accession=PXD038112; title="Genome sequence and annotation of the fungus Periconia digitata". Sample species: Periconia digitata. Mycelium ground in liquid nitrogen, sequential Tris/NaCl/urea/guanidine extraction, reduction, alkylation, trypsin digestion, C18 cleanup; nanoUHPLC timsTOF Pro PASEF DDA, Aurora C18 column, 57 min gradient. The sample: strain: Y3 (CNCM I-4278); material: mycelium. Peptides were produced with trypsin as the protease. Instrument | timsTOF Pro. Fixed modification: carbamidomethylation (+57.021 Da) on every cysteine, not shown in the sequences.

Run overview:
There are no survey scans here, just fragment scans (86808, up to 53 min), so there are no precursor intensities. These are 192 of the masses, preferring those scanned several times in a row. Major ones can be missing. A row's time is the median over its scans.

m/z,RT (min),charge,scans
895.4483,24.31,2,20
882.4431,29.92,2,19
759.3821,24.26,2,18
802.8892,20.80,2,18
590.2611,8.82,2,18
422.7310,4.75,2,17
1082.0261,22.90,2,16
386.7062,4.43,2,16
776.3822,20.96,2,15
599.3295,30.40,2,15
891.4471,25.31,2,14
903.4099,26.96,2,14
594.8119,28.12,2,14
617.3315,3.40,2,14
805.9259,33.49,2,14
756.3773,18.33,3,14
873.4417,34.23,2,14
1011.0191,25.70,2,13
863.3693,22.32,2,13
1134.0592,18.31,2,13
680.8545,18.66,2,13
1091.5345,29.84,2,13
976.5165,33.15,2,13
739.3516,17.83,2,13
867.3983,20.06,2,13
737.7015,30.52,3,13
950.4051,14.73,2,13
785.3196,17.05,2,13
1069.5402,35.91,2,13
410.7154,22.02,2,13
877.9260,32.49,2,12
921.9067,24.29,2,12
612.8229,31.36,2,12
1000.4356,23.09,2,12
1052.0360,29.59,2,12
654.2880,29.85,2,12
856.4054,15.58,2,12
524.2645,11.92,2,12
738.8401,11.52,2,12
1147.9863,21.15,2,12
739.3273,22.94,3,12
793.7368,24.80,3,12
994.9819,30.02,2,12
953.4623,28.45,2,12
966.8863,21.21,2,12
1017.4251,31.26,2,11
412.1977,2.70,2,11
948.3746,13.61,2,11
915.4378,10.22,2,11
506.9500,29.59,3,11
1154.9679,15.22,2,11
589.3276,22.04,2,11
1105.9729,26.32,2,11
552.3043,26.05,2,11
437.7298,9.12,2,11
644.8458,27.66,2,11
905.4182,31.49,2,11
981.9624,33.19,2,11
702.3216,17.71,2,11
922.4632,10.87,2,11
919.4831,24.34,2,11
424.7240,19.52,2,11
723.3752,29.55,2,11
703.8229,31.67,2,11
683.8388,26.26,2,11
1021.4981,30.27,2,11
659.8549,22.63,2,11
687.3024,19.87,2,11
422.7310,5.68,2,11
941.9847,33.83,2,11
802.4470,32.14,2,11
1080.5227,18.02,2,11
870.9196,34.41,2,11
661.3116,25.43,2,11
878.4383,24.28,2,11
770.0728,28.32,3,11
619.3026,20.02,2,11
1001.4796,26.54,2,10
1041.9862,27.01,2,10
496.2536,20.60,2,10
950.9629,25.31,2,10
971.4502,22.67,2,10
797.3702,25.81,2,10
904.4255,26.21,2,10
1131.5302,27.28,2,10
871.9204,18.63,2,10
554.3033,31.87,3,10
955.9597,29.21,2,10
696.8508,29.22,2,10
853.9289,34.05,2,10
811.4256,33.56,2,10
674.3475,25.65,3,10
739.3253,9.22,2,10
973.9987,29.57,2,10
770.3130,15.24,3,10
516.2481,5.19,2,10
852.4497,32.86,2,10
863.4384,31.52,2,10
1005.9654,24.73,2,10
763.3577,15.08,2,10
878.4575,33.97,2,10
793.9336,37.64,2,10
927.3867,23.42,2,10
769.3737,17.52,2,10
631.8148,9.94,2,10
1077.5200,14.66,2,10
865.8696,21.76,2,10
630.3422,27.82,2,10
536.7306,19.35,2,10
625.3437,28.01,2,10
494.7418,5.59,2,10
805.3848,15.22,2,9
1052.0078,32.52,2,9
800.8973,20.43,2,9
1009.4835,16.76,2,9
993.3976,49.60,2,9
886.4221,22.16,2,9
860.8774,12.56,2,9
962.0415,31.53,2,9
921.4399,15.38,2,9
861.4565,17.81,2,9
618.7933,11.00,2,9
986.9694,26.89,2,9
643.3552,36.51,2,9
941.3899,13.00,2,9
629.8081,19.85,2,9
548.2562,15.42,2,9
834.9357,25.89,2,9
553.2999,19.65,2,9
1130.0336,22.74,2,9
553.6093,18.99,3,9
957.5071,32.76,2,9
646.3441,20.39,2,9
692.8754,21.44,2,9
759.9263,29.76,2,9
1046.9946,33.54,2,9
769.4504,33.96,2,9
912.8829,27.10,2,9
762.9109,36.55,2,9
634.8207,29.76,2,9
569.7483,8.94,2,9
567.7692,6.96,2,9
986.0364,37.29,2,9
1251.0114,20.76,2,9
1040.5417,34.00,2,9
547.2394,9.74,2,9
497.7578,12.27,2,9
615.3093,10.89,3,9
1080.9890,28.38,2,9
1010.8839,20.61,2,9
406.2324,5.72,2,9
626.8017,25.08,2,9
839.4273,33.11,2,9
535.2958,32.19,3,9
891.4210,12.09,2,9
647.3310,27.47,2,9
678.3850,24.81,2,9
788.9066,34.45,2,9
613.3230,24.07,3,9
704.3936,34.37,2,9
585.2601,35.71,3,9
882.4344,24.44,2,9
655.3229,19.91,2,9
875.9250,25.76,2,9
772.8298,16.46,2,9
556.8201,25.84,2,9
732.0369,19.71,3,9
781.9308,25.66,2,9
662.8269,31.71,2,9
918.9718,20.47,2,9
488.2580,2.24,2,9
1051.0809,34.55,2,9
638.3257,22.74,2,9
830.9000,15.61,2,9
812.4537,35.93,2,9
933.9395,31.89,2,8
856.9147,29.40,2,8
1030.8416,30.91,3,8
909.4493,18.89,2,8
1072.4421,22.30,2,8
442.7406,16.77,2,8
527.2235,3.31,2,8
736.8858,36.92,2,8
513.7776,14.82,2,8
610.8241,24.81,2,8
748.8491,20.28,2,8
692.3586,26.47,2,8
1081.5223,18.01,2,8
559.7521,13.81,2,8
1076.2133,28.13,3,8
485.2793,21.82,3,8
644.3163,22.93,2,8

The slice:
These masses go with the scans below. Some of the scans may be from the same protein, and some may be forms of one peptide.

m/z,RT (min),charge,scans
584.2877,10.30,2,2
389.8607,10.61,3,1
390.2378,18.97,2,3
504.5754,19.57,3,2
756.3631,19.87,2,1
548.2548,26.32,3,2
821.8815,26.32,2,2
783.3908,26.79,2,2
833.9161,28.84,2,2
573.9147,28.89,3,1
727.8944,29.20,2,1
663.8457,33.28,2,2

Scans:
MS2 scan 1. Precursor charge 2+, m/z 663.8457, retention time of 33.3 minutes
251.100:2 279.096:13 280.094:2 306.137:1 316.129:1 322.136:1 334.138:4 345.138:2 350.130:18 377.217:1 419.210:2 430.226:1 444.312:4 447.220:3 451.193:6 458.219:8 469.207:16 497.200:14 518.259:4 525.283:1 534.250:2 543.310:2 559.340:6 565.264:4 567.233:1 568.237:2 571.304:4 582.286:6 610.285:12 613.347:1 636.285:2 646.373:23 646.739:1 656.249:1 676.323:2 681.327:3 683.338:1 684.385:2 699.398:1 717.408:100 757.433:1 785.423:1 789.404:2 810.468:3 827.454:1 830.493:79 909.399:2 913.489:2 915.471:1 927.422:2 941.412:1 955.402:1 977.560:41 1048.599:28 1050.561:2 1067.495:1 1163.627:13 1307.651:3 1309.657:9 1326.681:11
Possible sequences:
  YDAFIASDALIK (secure)
From: Ribosomal protein (PDIGIT_LOCUS1163, A0A9W4U2S2)
Matched peaks:
y7 717.408
y8 830.493
y9 977.560
y10 1048.599
y6 646.373
b3 350.130
a4 469.207
b4 497.200
y11 1163.627
b2 279.096
b5 610.285
prec 1326.681
a5 582.286
y5 559.340
DAF internal 334.138
y4 444.312
b6 681.327
DAFI internal 447.220
a2 251.100
ASDA internal 345.138
b10 1067.495
y7-H2O 699.398
a3 322.136

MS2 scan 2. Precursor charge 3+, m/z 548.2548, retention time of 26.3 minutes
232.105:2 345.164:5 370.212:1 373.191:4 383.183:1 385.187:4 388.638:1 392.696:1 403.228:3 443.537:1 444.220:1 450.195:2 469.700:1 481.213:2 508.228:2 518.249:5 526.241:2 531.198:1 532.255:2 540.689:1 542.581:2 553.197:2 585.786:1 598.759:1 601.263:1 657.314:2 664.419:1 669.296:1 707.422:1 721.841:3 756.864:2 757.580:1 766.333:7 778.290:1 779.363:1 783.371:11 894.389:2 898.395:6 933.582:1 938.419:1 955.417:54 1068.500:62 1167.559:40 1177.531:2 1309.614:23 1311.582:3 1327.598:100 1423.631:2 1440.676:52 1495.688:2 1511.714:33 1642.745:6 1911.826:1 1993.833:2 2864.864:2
Possible sequences:
  MAICVLGDQHDIDR (secure)
From: Ribosomal protein (PDIGIT_LOCUS1163, A0A9W4U2S2)
Matched peaks:
y11 1327.598
y9 1068.500
y8 955.417
y12 1440.676
y10 1167.559
y13 1511.714
y6 783.371
y6-NH3 766.333
y7 898.395
y4 518.249
ICV internal 373.191
y3 403.228
prec-NH3+++ 542.581
y9-NH3++ 526.241
y8-NH3++ 469.700
y6-H2O++ 383.183

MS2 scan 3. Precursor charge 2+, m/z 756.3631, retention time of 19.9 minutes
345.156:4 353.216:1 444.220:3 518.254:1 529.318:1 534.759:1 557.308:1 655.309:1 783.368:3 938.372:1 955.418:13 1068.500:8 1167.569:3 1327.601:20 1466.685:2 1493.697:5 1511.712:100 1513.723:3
Relative to scan 2, the neutral mass is about 131.03 Da lighter. The peaks in common include scan 2's y4, y6, y8, y9, y10 and y11.
Possible sequences:
  AICVLGDQHDIDR (secure)
From: Ribosomal protein (PDIGIT_LOCUS1163, A0A9W4U2S2)
Matched peaks:
prec 1511.712
y11 1327.601
y8 955.418
y9 1068.500
b3 345.156
y10 1167.569
y6 783.368
b4 444.220
y5 655.309
y9++ 534.759
y4 518.254
b5 557.308

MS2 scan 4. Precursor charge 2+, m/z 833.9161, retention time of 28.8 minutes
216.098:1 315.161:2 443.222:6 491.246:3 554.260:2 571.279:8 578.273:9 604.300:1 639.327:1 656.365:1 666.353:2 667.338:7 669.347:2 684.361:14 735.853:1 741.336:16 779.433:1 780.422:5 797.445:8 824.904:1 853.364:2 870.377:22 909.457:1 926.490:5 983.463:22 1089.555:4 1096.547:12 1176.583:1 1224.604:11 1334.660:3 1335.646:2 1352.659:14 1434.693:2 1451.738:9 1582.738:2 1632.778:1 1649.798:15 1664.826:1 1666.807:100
Possible sequences:
  TNVQQLLEYSNETK (secure)
From: Ribosomal protein (PDIGIT_LOCUS1163, A0A9W4U2S2)
Matched peaks:
y8 983.463
y7 870.377
y6 741.336
b6 684.361
y11 1352.659
y9 1096.547
y10 1224.604
y5 578.273
y12 1451.738
b7 797.445
b5 571.279
b6-NH3 667.338
b4 443.222
b8 926.490
b7-NH3 780.422
b9 1089.555
y4 491.246
y11-H2O 1334.660
b3 315.161
y12-NH3 1434.693
y11-NH3 1335.646
b5-NH3 554.260
b6-H2O 666.353
b8-NH3 909.457
b2 216.098
prec-H2O++ 824.904
b10 1176.583
a6 656.365
y10-NH3++ 604.300
b7-H2O 779.433

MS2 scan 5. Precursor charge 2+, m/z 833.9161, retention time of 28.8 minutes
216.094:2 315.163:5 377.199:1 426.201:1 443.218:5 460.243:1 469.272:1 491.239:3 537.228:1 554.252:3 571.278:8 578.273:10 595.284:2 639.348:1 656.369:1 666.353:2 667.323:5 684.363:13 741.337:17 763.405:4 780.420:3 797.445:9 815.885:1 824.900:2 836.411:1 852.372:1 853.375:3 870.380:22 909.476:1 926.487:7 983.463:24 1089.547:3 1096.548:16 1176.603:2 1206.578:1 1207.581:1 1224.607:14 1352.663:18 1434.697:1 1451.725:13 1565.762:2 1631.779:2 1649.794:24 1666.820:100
Same precursor as scan 4 and at about the same time. Shared peaks include scan 4's y5, y6, y7, y8, y9, y10, y11 and y12.
Possible sequences:
  TNVQQLLEYSNETK (secure)
From: Ribosomal protein (PDIGIT_LOCUS1163, A0A9W4U2S2)
Matched peaks:
prec 1666.820
y8 983.463
y7 870.380
y11 1352.663
y6 741.337
y9 1096.548
y10 1224.607
y12 1451.725
b6 684.363
y5 578.273
b7 797.445
b5 571.278
b8 926.487
b4 443.218
b6-NH3 667.323
b3 315.163
b9 1089.547
b7-NH3 780.420
y4 491.239
b5-NH3 554.252
prec-H2O++ 824.900
y13 1565.762
b2 216.094
b6-H2O 666.353
y12-NH3 1434.697
y7-H2O 852.372
y10-NH3 1207.581
b8-NH3 909.476
y3 377.199
a6 656.369
y10-H2O 1206.578
VQQL internal 469.272
b4-NH3 426.201

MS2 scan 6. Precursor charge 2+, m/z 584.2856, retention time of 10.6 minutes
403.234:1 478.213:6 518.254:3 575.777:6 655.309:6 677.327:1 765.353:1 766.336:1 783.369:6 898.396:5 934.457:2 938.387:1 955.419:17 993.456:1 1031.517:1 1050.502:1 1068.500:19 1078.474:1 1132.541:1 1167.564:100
Compared with scan 3, this peptide measures about 344.15 Da lighter. Recurring here: scan 3's y4, y5, y6, y8 and y9.
Possible sequences:
  VLGDQHDIDR (secure)
From: Ribosomal protein (PDIGIT_LOCUS1163, A0A9W4U2S2)
Matched peaks:
prec 1167.564
y9 1068.500
y8 955.419
y5 655.309
prec-NH3++ 575.777
y6 783.369
y8++ 478.213
y7 898.396
y4 518.254
y6-NH3 766.336
y8-NH3 938.387
b9 993.456
y9-H2O 1050.502
b7 765.353

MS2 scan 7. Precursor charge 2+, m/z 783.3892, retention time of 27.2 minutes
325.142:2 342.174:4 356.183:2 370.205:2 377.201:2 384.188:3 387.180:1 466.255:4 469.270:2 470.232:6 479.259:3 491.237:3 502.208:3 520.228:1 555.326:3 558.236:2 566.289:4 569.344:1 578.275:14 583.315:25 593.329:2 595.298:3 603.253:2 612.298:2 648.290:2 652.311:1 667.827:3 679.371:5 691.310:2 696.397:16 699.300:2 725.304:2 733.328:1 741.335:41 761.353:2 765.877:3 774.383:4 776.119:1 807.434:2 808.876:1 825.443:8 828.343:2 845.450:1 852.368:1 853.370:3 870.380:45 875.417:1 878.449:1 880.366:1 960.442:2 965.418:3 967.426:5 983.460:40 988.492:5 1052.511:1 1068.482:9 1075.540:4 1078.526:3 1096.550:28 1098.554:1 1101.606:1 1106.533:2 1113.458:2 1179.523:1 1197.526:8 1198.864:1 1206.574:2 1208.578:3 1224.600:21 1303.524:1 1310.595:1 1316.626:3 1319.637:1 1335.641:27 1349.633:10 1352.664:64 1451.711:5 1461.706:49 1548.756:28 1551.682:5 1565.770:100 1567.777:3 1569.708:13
Against scan 4, the neutral mass is about 101.05 Da lighter. Recurring here: scan 4's y5, y6, y7, y8, y9, y10, y11 and y12. Shifted by that mass: that scan's b4 to 342.174 (b3 here), b5 to 470.232 (b4 here), b6 to 583.315 (b5 here), b7 to 696.397 (b6 here), b8 to 825.443 (b7 here).
Possible sequences:
  NVQQLLEYSNETK (secure)
From: Ribosomal protein (PDIGIT_LOCUS1163, A0A9W4U2S2)
Matched peaks:
prec 1565.770
y11 1352.664
y7 870.380
y6 741.335
y8 983.460
y9 1096.550
y11-NH3 1335.641
b5 583.315
y10 1224.600
b6 696.397
y5 578.275
b7 825.443
b4 470.232
b6-NH3 679.371
y12 1451.711
b8 988.492
b5-NH3 566.289
b9 1075.540
b3 342.174
prec-H2O++ 774.383
y4 491.237
y9-H2O 1078.526
y11-H2O++ 667.827
y10-H2O 1206.574
y3 377.201
b3-NH3 325.142
b7-H2O 807.434
QQL internal 370.205
VQQL internal 469.270
y7-H2O 852.368

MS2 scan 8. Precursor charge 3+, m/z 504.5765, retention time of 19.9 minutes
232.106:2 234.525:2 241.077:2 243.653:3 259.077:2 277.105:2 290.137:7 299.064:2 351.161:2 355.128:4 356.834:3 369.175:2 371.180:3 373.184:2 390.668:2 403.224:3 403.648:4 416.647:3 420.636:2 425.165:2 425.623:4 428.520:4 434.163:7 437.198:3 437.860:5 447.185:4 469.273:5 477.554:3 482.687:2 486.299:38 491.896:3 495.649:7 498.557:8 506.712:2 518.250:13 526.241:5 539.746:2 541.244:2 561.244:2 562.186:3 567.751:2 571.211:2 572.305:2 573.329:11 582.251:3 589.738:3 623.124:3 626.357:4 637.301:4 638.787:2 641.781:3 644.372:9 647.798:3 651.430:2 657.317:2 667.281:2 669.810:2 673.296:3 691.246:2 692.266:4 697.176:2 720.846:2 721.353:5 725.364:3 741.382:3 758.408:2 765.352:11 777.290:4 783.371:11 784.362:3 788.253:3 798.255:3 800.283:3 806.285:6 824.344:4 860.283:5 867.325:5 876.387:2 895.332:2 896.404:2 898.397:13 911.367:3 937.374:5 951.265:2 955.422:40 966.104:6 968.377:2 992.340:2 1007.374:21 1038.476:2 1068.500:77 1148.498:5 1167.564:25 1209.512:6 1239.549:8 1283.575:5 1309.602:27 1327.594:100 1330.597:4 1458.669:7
The same neutral mass as scan 3, in a different charge state and at about the same time. Shared peaks include scan 3's y4, y6, y8, y9, y10 and y11.
Possible sequences:
  AICVLGDQHDIDR (secure)
From: Ribosomal protein (PDIGIT_LOCUS1163, A0A9W4U2S2)
Matched peaks:
y11 1327.594
y9 1068.500
y8 955.422
y11-H2O 1309.602
y10 1167.564
y4 518.250
y7 898.397
y6-H2O 765.352
y6 783.371
y9-NH3++ 526.241
y5-H2O 637.301
y3 403.224
y12++ 720.846

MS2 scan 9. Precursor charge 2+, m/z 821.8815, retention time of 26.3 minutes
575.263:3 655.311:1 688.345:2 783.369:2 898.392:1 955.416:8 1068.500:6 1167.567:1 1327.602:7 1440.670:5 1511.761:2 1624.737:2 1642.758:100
The same neutral mass as scan 2, in a different charge state and at about the same time. Shared peaks include that scan's y6, y7, y8, y9, y10, y11 and y12.
Possible sequences:
  MAICVLGDQHDIDR (secure)
From: Ribosomal protein (PDIGIT_LOCUS1163, A0A9W4U2S2)
Matched peaks:
prec 1642.758
y8 955.416
y11 1327.602
y9 1068.500
y12 1440.670
b5 575.263
b6 688.345
y6 783.369
y7 898.392
y10 1167.567
y5 655.311

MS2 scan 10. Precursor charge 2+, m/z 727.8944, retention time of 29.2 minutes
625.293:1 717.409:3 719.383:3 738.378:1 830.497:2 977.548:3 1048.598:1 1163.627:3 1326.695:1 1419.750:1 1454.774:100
Compared with scan 1, the neutral mass is about 128.10 Da heavier. The peaks in common include that scan's y7, y8, y9, y10 and y11. Moved by the same mass: scan 1's b4 to 625.293 (b5 here), b5 to 738.378 (b6 here).
Possible sequences:
  KYDAFIASDALIK (probable)
From: Ribosomal protein (PDIGIT_LOCUS1163, A0A9W4U2S2)
Matched peaks:
prec 1454.774
prec-NH3++ 719.383
y7 717.409
y9 977.548
y11 1163.627
y8 830.497
y12 1326.695
y10 1048.598
b6 738.378
b5 625.293

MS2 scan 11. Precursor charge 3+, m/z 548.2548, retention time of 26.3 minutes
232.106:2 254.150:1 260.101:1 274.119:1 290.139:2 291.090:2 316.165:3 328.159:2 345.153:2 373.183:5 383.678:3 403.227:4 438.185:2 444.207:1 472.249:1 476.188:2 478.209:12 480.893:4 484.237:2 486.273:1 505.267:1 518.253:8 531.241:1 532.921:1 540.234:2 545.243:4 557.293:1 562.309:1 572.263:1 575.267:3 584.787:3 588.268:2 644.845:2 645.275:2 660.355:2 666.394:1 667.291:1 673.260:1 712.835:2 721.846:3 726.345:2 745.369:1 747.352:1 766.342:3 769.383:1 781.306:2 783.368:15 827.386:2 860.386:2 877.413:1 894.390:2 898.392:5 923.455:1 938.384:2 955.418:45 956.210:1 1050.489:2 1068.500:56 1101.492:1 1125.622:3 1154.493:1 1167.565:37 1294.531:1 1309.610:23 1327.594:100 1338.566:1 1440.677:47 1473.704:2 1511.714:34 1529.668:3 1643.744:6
The same precursor as scan 2 and at about the same time. The peaks in common include that scan's y6, y7, y8, y9, y10, y11, y12 and y13.
Possible sequences:
  MAICVLGDQHDIDR (secure)
From: Ribosomal protein (PDIGIT_LOCUS1163, A0A9W4U2S2)
Matched peaks:
y11 1327.594
y9 1068.500
y12 1440.677
y8 955.418
y10 1167.565
y13 1511.714
y6 783.368
y8++ 478.209
y4 518.253
y7 898.392
y3 403.227
b3 316.165
b5 575.267
y6-NH3++ 383.678
y6-NH3 766.342
y9-H2O 1050.489
b8 860.386
y5++ 328.159
y8-NH3 938.384
y13-H2O++ 747.352
b7 745.369
ICVL internal 486.273
IC internal 274.119

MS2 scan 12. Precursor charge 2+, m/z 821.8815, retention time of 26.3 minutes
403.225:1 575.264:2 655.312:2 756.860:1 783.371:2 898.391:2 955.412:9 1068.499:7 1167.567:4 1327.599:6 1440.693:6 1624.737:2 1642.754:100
The same precursor as scan 9 and at about the same time. Shared peaks include that scan's y5, y6, y7, y8, y9, y10, y11 and y12.
Possible sequences:
  MAICVLGDQHDIDR (secure)
From: Ribosomal protein (PDIGIT_LOCUS1163, A0A9W4U2S2)
Matched peaks:
prec 1642.754
y8 955.412
y9 1068.499
y11 1327.599
y12 1440.693
y10 1167.567
b5 575.264
y5 655.312
y6 783.371
y7 898.391
y3 403.225

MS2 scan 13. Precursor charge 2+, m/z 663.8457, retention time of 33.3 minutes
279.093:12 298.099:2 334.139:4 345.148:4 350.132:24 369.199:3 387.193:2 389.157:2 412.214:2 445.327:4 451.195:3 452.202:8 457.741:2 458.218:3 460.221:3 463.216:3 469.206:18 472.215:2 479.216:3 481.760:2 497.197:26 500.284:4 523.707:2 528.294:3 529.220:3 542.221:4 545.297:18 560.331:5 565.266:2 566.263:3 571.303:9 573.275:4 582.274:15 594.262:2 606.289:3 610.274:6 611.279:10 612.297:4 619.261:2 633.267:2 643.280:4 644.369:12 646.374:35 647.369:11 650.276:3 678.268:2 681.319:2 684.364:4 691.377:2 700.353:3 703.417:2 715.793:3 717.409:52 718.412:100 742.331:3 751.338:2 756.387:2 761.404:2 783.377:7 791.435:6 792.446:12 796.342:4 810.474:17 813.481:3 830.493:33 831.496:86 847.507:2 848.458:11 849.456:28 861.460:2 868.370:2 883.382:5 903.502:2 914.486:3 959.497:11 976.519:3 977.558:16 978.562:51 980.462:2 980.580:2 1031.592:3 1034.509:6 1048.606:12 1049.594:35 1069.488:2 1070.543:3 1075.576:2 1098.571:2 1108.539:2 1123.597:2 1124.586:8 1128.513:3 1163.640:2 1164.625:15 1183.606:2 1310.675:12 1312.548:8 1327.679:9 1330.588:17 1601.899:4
Same precursor as scan 1 and at about the same time. Shared peaks include that scan's b5, b6, y6, y7, y8, y9, y10 and y11.
Possible sequences:
  YDAFIASDALIK (secure)
From: Ribosomal protein (PDIGIT_LOCUS1163, A0A9W4U2S2)
Matched peaks:
y7 717.409
y6 646.374
y8 830.493
b4 497.197
b3 350.132
a4 469.206
y9 977.558
y10 1048.606
b2 279.093
b5 610.274
b8 883.382
DAF internal 334.139
b6 681.319
y11 1163.640
Looks chimeric with: GFFQGFVPTTAR (2+, m/z 664.34): y5 545.297, y6 644.369, b7 783.377, y7 791.435, y8 848.458, y9 976.519

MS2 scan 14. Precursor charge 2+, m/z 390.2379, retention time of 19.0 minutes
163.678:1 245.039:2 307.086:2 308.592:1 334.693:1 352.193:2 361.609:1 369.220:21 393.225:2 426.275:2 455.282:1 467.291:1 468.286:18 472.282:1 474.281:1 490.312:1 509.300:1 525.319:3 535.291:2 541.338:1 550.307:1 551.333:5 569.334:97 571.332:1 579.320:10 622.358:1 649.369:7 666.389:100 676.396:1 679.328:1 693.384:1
Possible sequences:
  LPTVPRP (secure)
From: Ribosomal protein (PDIGIT_LOCUS1163, A0A9W4U2S2)
Matched peaks:
y6 666.389
y5 569.334
y3 369.220
y4 468.286
y6-NH3 649.369
y5-H2O 551.333
y3-NH3 352.193
b5-H2O 490.312

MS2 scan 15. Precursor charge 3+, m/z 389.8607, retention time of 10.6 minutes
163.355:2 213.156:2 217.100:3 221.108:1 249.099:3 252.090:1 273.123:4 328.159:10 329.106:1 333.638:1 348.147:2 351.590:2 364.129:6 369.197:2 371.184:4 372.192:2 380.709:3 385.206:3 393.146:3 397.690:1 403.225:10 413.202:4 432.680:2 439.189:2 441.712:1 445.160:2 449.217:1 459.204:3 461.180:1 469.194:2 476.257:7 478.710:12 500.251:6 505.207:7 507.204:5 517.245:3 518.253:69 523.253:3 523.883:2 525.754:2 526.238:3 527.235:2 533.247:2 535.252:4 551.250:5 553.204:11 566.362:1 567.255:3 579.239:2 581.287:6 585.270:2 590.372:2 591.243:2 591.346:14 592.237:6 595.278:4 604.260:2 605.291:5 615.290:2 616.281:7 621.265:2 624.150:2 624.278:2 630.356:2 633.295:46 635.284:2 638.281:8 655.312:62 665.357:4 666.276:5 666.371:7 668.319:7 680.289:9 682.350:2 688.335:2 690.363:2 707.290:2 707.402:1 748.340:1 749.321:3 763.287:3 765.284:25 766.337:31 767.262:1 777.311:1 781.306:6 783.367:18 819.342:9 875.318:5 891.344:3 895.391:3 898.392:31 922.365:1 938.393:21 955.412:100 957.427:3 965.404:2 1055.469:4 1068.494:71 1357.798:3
Same neutral mass as scan 6, in a different charge state and at about the same time. Recurring here: scan 6's y4, y5, y6, y7, y8 and y9.
Possible sequences:
  VLGDQHDIDR (secure)
From: Ribosomal protein (PDIGIT_LOCUS1163, A0A9W4U2S2)
Matched peaks:
y8 955.412
y9 1068.494
y4 518.253
y5 655.312
b6-NH3 633.295
y6-NH3 766.337
y7 898.392
y8-NH3 938.393
y6 783.367
y3 403.225
y5++ 328.159
y5-NH3 638.281
y9-NH3++ 526.238
b4 385.206
y9-H2O++ 525.754
b2 213.156

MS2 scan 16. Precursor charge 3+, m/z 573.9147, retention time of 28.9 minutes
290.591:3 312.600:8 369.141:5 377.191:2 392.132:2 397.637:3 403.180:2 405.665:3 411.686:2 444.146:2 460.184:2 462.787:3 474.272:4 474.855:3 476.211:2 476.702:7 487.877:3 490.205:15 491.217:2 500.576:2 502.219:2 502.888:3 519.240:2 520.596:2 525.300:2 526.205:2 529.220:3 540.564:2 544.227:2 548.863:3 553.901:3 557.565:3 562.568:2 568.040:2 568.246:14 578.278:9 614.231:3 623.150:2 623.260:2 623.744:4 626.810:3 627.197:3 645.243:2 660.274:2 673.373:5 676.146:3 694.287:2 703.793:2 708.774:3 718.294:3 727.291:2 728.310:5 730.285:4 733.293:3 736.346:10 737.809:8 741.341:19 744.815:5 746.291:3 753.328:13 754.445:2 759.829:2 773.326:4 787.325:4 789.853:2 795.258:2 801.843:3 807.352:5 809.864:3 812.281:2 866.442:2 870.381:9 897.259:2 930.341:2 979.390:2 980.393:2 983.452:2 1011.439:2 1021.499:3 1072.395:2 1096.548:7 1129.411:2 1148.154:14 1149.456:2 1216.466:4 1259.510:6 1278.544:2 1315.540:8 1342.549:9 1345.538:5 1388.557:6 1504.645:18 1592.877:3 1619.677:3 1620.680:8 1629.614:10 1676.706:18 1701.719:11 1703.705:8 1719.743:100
Possible sequences: unknown

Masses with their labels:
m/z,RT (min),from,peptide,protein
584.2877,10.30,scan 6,VLGDQHDIDR,Ribosomal protein (A0A9W4U2S2)
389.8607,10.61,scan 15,VLGDQHDIDR,Ribosomal protein (A0A9W4U2S2)
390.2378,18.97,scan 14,LPTVPRP,Ribosomal protein (A0A9W4U2S2)
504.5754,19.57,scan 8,AICVLGDQHDIDR,Ribosomal protein (A0A9W4U2S2)
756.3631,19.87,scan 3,AICVLGDQHDIDR,Ribosomal protein (A0A9W4U2S2)
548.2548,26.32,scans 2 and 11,MAICVLGDQHDIDR,Ribosomal protein (A0A9W4U2S2)
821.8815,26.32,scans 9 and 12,MAICVLGDQHDIDR,Ribosomal protein (A0A9W4U2S2)
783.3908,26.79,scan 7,NVQQLLEYSNETK,Ribosomal protein (A0A9W4U2S2)
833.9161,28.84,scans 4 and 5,TNVQQLLEYSNETK,Ribosomal protein (A0A9W4U2S2)
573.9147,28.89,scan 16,no label,-
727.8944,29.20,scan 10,KYDAFIASDALIK,Ribosomal protein (A0A9W4U2S2)
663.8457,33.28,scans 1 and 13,YDAFIASDALIK,Ribosomal protein (A0A9W4U2S2)

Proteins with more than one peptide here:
- Scans 1, 2, 3, 4, 5, 6, 7, 8, 9, 10, 11, 12, 13, 14 and 15: 8 peptides of Ribosomal protein (PDIGIT_LOCUS1163, A0A9W4U2S2). These scans cover residues 11-24, 55-61, 63-76 and 106-118 of its 217 residues.